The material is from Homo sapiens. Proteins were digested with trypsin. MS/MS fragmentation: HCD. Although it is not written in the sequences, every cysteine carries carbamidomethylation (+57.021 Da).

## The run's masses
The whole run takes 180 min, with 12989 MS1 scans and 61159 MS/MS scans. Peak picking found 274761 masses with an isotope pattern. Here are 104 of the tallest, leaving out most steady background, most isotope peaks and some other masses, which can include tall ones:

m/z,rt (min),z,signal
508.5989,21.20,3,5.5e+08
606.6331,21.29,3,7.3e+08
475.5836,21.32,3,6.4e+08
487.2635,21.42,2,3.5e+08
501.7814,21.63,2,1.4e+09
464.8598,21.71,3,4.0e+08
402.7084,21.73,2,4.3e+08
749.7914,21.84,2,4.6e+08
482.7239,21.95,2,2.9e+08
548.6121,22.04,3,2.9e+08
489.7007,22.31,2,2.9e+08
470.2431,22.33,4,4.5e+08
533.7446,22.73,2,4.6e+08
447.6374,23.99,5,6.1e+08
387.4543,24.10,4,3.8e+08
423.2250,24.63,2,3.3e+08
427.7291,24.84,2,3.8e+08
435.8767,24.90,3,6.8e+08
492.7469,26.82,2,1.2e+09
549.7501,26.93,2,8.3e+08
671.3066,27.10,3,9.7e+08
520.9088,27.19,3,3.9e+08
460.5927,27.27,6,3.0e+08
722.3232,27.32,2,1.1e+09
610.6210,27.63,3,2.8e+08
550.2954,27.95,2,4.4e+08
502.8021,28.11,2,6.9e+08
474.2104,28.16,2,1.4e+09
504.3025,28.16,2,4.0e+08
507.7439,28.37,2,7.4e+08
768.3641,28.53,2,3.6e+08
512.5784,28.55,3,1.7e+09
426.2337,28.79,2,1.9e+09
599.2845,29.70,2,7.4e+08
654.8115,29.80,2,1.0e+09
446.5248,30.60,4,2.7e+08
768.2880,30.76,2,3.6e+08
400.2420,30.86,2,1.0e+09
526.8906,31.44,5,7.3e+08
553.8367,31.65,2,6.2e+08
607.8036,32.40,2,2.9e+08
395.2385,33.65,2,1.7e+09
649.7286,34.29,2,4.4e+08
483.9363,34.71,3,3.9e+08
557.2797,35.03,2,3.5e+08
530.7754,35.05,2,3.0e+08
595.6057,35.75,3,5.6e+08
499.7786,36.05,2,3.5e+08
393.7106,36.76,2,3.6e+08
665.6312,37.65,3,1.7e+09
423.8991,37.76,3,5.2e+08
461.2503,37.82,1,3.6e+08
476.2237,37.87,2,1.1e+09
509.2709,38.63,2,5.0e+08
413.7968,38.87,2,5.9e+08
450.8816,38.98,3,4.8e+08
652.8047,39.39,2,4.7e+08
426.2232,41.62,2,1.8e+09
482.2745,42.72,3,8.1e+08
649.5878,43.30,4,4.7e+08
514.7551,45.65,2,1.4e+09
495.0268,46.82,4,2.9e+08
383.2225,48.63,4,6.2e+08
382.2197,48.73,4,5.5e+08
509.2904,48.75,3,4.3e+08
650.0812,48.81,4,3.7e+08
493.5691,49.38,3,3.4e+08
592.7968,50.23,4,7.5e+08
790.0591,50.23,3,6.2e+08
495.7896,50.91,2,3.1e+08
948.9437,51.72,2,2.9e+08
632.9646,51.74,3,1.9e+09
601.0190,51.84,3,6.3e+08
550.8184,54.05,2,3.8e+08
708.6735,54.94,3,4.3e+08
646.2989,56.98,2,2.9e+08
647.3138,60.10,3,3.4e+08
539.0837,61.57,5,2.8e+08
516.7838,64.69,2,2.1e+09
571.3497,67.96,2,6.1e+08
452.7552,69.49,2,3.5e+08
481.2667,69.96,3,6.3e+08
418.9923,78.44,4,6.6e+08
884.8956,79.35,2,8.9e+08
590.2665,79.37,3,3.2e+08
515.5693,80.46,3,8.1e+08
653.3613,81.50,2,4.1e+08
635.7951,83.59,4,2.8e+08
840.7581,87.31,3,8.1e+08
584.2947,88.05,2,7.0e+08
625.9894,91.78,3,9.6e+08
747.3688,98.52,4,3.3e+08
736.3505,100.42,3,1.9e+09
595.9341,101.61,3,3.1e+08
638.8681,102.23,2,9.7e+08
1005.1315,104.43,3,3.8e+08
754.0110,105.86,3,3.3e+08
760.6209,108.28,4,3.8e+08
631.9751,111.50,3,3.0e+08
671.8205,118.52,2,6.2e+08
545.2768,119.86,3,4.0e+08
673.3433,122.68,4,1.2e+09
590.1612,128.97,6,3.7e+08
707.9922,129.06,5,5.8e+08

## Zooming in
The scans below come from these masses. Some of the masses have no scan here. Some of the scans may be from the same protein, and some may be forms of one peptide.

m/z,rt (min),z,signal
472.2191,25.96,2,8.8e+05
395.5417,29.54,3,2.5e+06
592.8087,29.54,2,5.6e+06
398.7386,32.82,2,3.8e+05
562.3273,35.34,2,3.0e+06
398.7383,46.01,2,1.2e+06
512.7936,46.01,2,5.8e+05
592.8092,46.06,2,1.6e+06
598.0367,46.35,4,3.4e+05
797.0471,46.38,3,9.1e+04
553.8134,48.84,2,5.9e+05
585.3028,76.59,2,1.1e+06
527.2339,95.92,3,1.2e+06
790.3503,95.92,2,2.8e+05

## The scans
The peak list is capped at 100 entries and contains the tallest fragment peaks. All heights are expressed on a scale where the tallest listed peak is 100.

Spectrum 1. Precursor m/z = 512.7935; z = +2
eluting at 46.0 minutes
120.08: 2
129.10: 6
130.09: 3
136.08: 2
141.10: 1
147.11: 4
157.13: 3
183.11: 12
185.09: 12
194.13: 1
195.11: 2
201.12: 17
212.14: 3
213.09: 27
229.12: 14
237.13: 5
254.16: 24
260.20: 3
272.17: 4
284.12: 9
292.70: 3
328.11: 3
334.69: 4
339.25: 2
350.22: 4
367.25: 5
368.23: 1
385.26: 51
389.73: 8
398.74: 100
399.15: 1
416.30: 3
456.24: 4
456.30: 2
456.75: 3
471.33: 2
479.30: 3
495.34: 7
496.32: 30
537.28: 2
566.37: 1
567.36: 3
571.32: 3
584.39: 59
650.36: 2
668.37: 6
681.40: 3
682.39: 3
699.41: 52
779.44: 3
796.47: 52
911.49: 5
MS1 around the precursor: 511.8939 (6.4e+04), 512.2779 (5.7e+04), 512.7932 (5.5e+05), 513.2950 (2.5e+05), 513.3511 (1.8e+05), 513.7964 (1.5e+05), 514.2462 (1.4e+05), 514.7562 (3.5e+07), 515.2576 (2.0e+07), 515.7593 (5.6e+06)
Proposed peptide: LDPDAPRIK - confident, 99%
Protein: Platelet basic protein (PPBP, P02775)
Explained peaks: 129.10: y1-H2O | 130.09: y1-NH3 | 147.11: y1 | 185.09: int(DP-CO) | 201.12: a2 | 213.09: int(DP) | 229.12: b2 | 254.16: int(PR) | 260.20: y2 | 284.12: int(PDA) | 292.70: y5++ | 328.11: int(DPD) | 367.25: int(PRI) | 389.73: y7-H2O++ | 398.74: y7++ | 416.30: y3 | 495.34: y4-H2O | 496.32: y4-NH3 | 537.28: int(PDAPR) | 567.36: y5-NH3 | 584.39: y5 | 650.36: int(PDAPRI) | 681.40: y6-H2O | 682.39: y6-NH3 | 699.41: y6 | 779.44: y7-NH3 | 796.47: y7 | 911.49: y8

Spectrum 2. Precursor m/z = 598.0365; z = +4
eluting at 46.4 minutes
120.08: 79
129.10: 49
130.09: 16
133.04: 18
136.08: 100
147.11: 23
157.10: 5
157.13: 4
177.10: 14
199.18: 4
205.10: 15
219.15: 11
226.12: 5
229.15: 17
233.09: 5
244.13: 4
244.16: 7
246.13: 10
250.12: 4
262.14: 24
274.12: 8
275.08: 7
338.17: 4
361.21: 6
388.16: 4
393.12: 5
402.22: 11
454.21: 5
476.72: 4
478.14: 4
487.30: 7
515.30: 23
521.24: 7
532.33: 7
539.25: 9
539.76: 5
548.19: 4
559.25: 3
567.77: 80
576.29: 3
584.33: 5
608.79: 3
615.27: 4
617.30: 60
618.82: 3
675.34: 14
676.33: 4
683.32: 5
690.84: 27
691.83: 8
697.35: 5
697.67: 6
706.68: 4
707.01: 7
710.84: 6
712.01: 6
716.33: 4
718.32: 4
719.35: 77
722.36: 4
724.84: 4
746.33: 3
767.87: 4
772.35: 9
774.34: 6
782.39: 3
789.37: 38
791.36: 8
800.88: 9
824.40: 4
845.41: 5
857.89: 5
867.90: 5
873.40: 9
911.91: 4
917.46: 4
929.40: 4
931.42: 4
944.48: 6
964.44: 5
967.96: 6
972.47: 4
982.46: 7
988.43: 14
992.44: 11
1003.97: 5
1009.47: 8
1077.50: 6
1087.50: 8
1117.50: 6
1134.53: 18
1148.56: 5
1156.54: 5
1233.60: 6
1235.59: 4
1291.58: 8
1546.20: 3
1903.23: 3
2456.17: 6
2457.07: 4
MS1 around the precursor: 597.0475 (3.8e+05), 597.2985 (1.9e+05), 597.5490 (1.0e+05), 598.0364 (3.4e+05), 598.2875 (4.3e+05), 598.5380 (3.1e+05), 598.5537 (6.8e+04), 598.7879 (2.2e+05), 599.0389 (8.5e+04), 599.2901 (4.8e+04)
Proposed peptide: KICICNYGFVGNGRTQCVDK - confident, 99%
Protein: Sushi domain-containing protein 1 (SUSD1, Q6UWL2)
Explained peaks: 120.08: imm. F | 129.10: y1-H2O | 130.09: y1-NH3 | 133.04: imm. C(cam) | 136.08: imm. Y | 147.11: y1 | 157.10: int(VG) | 177.10: int(GF-CO) | 205.10: int(GF) | 244.13: y2-H2O | 246.13: int(IC-CO) | 262.14: y2 | 274.12: int(IC) | 275.08: int(CN) | 338.17: b5++ | 361.21: y3 | 402.22: b3 | 476.72: b7++ | 487.30: a4 | 515.30: b4 | 521.24: y4 | 539.25: y9++ | 559.25: y10-NH3++ | 567.77: y10++ | 608.79: y11-NH3++ | 617.30: y11++ | 675.34: b5 | 690.84: y12++ | 710.84: y13-NH3++ | 719.35: y13++ | 772.35: b6-NH3 | 789.37: b6 | 800.88: y14++ | 857.89: y15++ | 929.40: y16-NH3++ | 992.44: b8-NH3 | 1009.47: b8 | 1077.50: y9 | 1117.50: y10-NH3 | 1134.53: y10 | 1233.60: y11

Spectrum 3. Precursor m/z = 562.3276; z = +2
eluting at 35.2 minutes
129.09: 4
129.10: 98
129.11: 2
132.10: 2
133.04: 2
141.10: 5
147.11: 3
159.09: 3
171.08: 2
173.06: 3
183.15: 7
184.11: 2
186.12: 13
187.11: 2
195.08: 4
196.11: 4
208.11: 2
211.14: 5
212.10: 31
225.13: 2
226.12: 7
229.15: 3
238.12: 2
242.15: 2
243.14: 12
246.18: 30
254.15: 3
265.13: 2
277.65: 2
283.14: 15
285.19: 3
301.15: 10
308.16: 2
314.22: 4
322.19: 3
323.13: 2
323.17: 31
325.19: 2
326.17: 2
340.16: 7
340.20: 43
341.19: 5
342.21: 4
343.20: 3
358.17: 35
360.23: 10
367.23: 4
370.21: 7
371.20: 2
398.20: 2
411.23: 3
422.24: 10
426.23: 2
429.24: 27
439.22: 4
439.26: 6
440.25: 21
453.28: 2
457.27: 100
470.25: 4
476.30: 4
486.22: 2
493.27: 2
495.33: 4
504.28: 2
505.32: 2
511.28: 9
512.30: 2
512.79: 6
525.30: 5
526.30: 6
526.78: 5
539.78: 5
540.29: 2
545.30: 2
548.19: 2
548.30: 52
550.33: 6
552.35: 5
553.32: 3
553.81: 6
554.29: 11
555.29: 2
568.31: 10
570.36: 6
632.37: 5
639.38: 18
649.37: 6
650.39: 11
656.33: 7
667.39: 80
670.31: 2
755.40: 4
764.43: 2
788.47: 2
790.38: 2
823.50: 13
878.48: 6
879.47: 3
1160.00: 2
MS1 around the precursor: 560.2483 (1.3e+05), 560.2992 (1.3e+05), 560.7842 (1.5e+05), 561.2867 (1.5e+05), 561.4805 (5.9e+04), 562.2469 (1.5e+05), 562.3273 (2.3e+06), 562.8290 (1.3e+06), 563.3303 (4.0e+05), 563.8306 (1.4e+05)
Proposed peptide: KVGGDPIPNVK - confident, 99%
Protein: Titin (TTN, Q8WZ42)
Explained peaks: 129.10: y1-H2O | 147.11: y1 | 211.14: b2-NH3 | 229.15: y2-NH3 | 246.18: y2 | 277.65: b6++ | 285.19: b3 | 314.22: a4 | 325.19: b4-NH3 | 326.17: int(DPI) | 342.21: b4 | 343.20: y3-NH3 | 360.23: y3 | 411.23: y8-H2O++ | 422.24: int(PIPN) | 439.22: b5-H2O | 439.26: y4-H2O | 440.25: y4-NH3 | 457.27: y4 | 526.30: a6 | 553.32: precursor-H2O++ | 553.81: precursor-NH3++ | 554.29: b6 | 570.36: y5 | 649.37: b7-H2O | 650.39: y6-NH3 | 764.43: b8 | 878.48: b9 | 879.47: y9-NH3

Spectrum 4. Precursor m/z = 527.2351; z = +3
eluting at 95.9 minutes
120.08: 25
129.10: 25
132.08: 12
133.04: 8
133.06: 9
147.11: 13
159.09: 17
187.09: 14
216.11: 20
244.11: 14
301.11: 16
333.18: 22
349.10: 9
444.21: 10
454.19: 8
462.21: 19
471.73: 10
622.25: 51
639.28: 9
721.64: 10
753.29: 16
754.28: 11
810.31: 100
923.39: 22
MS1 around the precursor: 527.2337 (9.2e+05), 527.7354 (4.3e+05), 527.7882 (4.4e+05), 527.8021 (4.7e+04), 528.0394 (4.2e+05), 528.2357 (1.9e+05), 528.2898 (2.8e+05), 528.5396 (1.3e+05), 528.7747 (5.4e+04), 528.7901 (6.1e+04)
Proposed peptide: GWDQGLLGMCEGEK - confident, 99%
Protein: Peptidyl-prolyl cis-trans isomerase FKBP2 (FKBP2, P26885)
Explained peaks: 129.10: y1-H2O | 133.04: imm. C(cam) | 147.11: y1 | 159.09: imm. W | 216.11: a2 | 244.11: b2 | 301.11: int(DQG) | 333.18: y3 | 349.10: int(GMC) | 444.21: y4-H2O | 462.21: y4 | 622.25: y5 | 639.28: b6-H2O | 753.29: y6 | 810.31: y7 | 923.39: y8

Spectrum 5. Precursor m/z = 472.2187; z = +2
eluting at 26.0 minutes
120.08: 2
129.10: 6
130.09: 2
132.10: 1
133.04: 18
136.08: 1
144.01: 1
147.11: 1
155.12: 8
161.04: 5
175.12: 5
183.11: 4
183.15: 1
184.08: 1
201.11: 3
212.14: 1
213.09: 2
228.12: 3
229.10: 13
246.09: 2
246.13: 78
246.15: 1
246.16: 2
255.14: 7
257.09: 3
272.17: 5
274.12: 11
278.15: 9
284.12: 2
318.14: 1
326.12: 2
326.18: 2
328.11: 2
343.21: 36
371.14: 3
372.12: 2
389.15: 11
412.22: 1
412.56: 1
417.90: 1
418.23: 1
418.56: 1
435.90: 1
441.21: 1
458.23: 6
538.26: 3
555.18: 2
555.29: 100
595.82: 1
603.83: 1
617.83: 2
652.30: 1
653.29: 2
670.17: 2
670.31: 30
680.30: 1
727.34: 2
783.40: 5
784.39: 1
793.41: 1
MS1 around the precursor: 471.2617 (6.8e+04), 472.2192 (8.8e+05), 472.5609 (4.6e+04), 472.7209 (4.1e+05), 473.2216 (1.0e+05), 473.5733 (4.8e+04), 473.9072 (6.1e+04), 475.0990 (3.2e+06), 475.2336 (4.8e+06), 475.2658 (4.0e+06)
Proposed peptide: CLDPDAPR - confident, 99%
Protein: Platelet basic protein (PPBP, P02775)
Explained peaks: 133.04: a1 | 175.12: y1 | 213.09: int(DP) | 246.13: a2 | 255.14: y2-NH3 | 272.17: y2 | 274.12: b2 | 278.15: y5++ | 284.12: int(PDA) | 326.18: y3-NH3 | 328.11: int(DPD) | 343.21: y3 | 371.14: b3-H2O | 389.15: b3 | 441.21: y4-NH3 | 458.23: y4 | 538.26: y5-NH3 | 555.29: y5 | 652.30: y6-H2O | 653.29: y6-NH3 | 670.31: y6 | 783.40: y7

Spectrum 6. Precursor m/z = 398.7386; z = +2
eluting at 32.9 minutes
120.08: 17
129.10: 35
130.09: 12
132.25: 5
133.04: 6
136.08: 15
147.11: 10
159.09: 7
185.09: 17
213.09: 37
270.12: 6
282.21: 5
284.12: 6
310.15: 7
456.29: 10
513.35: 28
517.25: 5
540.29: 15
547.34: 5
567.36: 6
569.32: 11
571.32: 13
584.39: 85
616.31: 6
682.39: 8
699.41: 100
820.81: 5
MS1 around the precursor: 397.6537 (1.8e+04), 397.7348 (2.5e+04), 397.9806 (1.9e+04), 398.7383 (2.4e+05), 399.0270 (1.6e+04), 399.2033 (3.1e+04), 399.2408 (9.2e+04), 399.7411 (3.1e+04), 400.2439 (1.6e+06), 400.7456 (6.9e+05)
Against scan 1, this peptide measures about 228.11 Da lighter. Recurring here: scan 1's y1, y5 and y6.
Proposed peptide: PDAPRIK - confident, 98%
Protein: Platelet basic protein (PPBP, P02775)
Explained peaks: 129.10: y1-H2O | 130.09: y1-NH3 | 147.11: y1 | 185.09: a2 | 213.09: b2 | 284.12: b3 | 513.35: y4 | 567.36: y5-NH3 | 584.39: y5 | 682.39: y6-NH3 | 699.41: y6

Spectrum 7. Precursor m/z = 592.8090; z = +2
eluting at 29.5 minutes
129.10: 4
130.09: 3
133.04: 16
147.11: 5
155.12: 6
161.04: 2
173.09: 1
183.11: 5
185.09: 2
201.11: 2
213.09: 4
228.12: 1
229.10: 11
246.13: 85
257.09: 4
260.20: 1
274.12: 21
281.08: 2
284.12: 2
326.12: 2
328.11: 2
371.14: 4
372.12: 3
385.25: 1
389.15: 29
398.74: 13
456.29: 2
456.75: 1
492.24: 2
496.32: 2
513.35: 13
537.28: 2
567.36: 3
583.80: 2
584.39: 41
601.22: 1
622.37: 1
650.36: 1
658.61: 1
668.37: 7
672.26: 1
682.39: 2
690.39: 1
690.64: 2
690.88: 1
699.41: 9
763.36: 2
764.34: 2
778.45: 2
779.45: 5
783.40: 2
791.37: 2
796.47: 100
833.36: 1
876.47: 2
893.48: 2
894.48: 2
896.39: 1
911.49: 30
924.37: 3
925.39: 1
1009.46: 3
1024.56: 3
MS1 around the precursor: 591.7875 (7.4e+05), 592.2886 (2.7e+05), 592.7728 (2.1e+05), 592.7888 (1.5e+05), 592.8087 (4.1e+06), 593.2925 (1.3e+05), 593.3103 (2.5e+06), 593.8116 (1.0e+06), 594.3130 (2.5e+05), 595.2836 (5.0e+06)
Relative to scan 1, this peptide measures about 160.03 Da heavier. The peaks in common include that scan's y1, y2, y5, y6, y7, y7++ and y8. Moved by the same mass: scan 1's b2 to 389.15 (b3 here).
Proposed peptide: CLDPDAPRIK - confident, 99%
Protein: Platelet basic protein (PPBP, P02775)
Explained peaks: 129.10: y1-H2O | 130.09: y1-NH3 | 133.04: a1 | 147.11: y1 | 185.09: int(DP-CO) | 213.09: int(DP) | 246.13: a2 | 260.20: y2 | 274.12: b2 | 284.12: int(PDA) | 328.11: int(DPD) | 371.14: b3-H2O | 389.15: b3 | 398.74: y7++ | 496.32: y4-NH3 | 513.35: y4 | 537.28: int(PDAPR) | 567.36: y5-NH3 | 583.80: precursor-H2O++ | 584.39: y5 | 601.22: b5 | 650.36: int(PDAPRI) | 672.26: b6 | 682.39: y6-NH3 | 699.41: y6 | 778.45: y7-H2O | 779.45: y7-NH3 | 796.47: y7 | 893.48: y8-H2O | 911.49: y8

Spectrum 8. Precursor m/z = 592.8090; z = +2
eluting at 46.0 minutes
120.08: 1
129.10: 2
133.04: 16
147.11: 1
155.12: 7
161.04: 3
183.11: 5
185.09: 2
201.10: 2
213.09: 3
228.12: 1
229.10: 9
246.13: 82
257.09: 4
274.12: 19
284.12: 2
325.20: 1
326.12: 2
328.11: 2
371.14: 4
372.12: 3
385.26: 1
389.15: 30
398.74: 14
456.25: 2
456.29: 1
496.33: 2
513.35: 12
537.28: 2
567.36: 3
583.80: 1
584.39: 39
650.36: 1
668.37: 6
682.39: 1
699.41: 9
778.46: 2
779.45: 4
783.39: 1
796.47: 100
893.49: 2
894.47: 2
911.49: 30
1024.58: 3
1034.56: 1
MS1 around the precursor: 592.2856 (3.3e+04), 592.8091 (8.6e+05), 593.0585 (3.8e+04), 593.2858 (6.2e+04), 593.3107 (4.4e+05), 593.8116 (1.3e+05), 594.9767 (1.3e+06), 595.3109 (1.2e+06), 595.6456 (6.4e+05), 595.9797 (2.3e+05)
The same precursor as scan 7, but 16 min later. Shared peaks include that scan's b3, y1, y4, y5, y6, y7, y7++ and y8.
Proposed peptide: CLDPDAPRIK - confident, 99%
Protein: Platelet basic protein (PPBP, P02775)
Explained peaks: 129.10: y1-H2O | 133.04: a1 | 147.11: y1 | 185.09: int(DP-CO) | 213.09: int(DP) | 246.13: a2 | 274.12: b2 | 284.12: int(PDA) | 325.20: int(APR) | 328.11: int(DPD) | 371.14: b3-H2O | 389.15: b3 | 398.74: y7++ | 456.25: y8++ | 496.33: y4-NH3 | 513.35: y4 | 537.28: int(PDAPR) | 567.36: y5-NH3 | 583.80: precursor-H2O++ | 584.39: y5 | 682.39: y6-NH3 | 699.41: y6 | 778.46: y7-H2O | 779.45: y7-NH3 | 796.47: y7 | 893.49: y8-H2O | 894.47: y8-NH3 | 911.49: y8 | 1024.58: y9

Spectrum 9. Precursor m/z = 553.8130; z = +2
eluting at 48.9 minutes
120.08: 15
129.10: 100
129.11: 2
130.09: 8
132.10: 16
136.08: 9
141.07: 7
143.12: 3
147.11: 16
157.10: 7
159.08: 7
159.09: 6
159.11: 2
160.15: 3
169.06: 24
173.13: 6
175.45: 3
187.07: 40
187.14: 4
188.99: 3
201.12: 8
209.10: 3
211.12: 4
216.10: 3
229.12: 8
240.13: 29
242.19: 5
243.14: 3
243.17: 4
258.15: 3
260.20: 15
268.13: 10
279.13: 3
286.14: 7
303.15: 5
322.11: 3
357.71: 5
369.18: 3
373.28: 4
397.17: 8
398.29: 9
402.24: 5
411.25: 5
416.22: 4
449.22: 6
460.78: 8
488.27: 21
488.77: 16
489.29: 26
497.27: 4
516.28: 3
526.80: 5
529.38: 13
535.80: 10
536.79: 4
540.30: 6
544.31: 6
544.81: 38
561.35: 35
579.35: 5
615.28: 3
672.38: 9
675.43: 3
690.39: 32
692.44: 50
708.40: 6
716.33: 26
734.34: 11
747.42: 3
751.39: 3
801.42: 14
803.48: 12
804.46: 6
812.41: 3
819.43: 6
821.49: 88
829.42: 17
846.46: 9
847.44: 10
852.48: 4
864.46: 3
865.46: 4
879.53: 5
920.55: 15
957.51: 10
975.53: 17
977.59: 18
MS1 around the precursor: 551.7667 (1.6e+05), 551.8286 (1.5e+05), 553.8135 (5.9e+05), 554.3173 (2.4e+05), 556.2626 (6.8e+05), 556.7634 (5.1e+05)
Proposed peptide: no peptide assigned

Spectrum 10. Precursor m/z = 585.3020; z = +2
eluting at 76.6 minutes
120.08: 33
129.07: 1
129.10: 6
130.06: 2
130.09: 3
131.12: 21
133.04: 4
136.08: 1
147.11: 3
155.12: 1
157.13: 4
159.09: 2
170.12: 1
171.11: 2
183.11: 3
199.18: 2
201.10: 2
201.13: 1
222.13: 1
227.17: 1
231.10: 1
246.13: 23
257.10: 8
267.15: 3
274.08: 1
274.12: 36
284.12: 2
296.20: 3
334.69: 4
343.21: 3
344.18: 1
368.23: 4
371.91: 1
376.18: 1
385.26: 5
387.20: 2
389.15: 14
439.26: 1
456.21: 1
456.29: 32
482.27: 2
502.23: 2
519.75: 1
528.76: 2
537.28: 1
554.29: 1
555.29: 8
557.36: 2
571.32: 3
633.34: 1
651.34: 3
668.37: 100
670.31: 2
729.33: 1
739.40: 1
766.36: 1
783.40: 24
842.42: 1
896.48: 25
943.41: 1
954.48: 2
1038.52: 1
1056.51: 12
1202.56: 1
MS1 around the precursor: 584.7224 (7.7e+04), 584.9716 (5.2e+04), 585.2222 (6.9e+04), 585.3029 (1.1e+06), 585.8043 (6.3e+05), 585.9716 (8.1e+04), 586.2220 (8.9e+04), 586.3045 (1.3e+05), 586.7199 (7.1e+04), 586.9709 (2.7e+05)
Proposed peptide: ICLDPDAPRI - confident, 99%
Protein: Platelet basic protein (PPBP, P02775)
Explained peaks: 133.04: imm. C(cam) | 246.13: a2 | 274.12: b2 | 284.12: int(PDA) | 334.69: y6++ | 368.23: y3-NH3 | 385.26: y3 | 387.20: b3 | 389.15: int(CLD) | 439.26: y4-NH3 | 456.29: y4 | 502.23: b4 | 519.75: b9++ | 528.76: y9++ | 537.28: int(PDAPR) | 554.29: y5-NH3 | 571.32: y5 | 651.34: y6-NH3 | 668.37: y6 | 783.40: y7 | 896.48: y8 | 1056.51: y9

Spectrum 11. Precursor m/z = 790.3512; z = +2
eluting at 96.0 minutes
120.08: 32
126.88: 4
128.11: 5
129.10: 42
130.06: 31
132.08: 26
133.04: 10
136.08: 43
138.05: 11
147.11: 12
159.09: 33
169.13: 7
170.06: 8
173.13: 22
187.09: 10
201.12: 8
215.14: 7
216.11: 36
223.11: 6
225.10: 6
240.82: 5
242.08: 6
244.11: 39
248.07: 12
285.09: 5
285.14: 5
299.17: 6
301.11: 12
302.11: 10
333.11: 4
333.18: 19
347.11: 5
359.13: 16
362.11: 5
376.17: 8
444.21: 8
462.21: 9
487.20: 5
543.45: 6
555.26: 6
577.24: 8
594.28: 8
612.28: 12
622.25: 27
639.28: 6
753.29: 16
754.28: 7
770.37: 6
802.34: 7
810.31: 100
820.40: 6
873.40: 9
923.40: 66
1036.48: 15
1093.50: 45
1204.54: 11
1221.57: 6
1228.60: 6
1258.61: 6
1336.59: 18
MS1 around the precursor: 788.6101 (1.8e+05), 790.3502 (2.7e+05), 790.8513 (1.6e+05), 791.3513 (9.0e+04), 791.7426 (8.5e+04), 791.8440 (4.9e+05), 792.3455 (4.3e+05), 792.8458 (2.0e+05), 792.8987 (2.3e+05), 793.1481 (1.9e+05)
Same neutral mass as scan 4, in a different charge state and at about the same time. Shared peaks include that scan's b2, y1, y3, y4, y5, y6, y7 and y8.
Proposed peptide: GWDQGLLGMCEGEK - confident, 99%
Protein: Peptidyl-prolyl cis-trans isomerase FKBP2 (FKBP2, P26885)
Explained peaks: 129.10: y1-H2O | 133.04: imm. C(cam) | 147.11: y1 | 159.09: imm. W | 216.11: a2 | 244.11: b2 | 299.17: int(QGL) | 301.11: int(DQG) | 302.11: int(WD) | 333.18: y3 | 359.13: b3 | 444.21: y4-H2O | 462.21: y4 | 622.25: y5 | 639.28: b6-H2O | 753.29: y6 | 770.37: b7 | 810.31: y7 | 923.40: y8 | 1036.48: y9 | 1093.50: y10 | 1204.54: y11-NH3 | 1221.57: y11 | 1336.59: y12

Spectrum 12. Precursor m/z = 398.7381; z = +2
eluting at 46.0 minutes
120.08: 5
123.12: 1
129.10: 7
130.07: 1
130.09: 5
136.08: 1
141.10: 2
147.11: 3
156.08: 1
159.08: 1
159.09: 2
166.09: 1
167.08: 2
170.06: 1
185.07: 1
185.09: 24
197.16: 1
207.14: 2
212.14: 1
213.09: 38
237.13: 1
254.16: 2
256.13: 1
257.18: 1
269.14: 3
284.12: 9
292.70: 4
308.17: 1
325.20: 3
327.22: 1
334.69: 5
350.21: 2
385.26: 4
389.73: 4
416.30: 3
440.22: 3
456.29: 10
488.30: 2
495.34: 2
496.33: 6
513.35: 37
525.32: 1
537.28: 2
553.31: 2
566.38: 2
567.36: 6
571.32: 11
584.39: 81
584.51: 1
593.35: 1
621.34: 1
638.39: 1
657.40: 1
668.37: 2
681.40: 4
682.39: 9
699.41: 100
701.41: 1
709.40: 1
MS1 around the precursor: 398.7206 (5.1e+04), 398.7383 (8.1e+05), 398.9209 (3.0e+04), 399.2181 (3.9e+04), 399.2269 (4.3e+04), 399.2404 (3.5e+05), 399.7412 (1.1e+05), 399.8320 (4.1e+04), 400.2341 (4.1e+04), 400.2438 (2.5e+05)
Same precursor as scan 6, but 13 min later. Recurring here: scan 6's b2, b3, y1, y4, y5 and y6.
Proposed peptide: PDAPRIK - confident, 99%
Protein: Platelet basic protein (PPBP, P02775)
Explained peaks: 129.10: y1-H2O | 130.09: y1-NH3 | 147.11: y1 | 185.09: a2 | 213.09: b2 | 254.16: int(PR) | 256.13: a3 | 257.18: y4++ | 269.14: b5++ | 284.12: b3 | 292.70: y5++ | 325.20: int(APR) | 350.21: y6++ | 389.73: precursor-H2O++ | 416.30: y3 | 440.22: int(DAPR) | 495.34: y4-H2O | 496.33: y4-NH3 | 513.35: y4 | 537.28: b5 | 567.36: y5-NH3 | 584.39: y5 | 681.40: y6-H2O | 682.39: y6-NH3 | 699.41: y6

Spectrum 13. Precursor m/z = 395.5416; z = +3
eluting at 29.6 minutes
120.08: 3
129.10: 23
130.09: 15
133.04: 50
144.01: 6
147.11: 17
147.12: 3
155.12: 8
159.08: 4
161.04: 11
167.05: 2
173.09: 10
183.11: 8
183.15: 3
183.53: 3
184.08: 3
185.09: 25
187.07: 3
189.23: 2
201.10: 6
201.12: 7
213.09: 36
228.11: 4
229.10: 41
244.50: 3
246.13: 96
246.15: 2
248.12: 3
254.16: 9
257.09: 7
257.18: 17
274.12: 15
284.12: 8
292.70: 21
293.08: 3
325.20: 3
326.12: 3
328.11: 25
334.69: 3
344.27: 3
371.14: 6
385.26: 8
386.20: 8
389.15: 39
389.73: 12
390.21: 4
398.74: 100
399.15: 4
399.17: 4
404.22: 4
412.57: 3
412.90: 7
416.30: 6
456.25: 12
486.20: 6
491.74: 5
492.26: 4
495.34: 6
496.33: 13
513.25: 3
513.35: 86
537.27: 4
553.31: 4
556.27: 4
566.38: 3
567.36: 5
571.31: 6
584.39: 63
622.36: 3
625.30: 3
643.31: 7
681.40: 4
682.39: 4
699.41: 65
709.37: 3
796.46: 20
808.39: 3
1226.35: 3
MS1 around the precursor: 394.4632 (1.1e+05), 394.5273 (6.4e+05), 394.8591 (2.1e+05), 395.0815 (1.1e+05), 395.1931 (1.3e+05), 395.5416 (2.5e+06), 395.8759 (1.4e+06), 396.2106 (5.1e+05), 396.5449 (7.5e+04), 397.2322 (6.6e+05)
The same neutral mass as scan 7, in a different charge state and at about the same time. The peaks in common include scan 7's b2, b3, y1, y4, y5, y6, y7 and y7++.
Proposed peptide: CLDPDAPRIK - confident, 99%
Protein: Platelet basic protein (PPBP, P02775)
Explained peaks: 129.10: y1-H2O | 130.09: y1-NH3 | 133.04: a1 | 147.11: y1 | 159.08: int(DA-CO) | 185.09: int(DP-CO) | 187.07: int(DA) | 213.09: int(DP) | 246.13: a2 | 254.16: int(PR) | 257.18: y4++ | 274.12: b2 | 284.12: int(PDA) | 292.70: y5++ | 325.20: int(APR) | 328.11: int(DPD) | 371.14: b3-H2O | 389.15: b3 | 389.73: y7-H2O++ | 398.74: y7++ | 399.15: int(DPDA) | 416.30: y3 | 456.25: y8++ | 486.20: b4 | 495.34: y4-H2O | 496.33: y4-NH3 | 513.35: y4 | 537.27: int(PDAPR) | 567.36: y5-NH3 | 584.39: y5 | 681.40: y6-H2O | 682.39: y6-NH3 | 699.41: y6 | 796.46: y7

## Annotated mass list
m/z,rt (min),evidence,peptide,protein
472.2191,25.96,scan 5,CLDPDAPR,PPBP
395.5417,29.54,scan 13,CLDPDAPRIK,PPBP
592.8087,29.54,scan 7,CLDPDAPRIK,PPBP
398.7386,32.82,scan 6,PDAPRIK,PPBP
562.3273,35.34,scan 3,KVGGDPIPNVK,TTN
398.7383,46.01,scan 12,PDAPRIK,PPBP
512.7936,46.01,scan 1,LDPDAPRIK,PPBP
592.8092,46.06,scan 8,CLDPDAPRIK,PPBP
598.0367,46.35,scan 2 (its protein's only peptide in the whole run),KICICNYGFVGNGRTQCVDK,SUSD1 (rests on one peptide)
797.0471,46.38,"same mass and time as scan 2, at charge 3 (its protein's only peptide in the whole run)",KICICNYGFVGNGRTQCVDK,SUSD1 (rests on one peptide)
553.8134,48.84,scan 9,no label,-
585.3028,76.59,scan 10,ICLDPDAPRI,PPBP
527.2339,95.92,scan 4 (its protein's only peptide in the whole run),GWDQGLLGMCEGEK,FKBP2 (rests on one peptide)
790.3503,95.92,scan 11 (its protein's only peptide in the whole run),GWDQGLLGMCEGEK,FKBP2 (rests on one peptide)

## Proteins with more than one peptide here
- Scans 1, 5, 6, 7, 8, 10, 12 and 13: 5 peptides of Platelet basic protein (PPBP, P02775). These scans cover residues 104-114 of its 128 residues.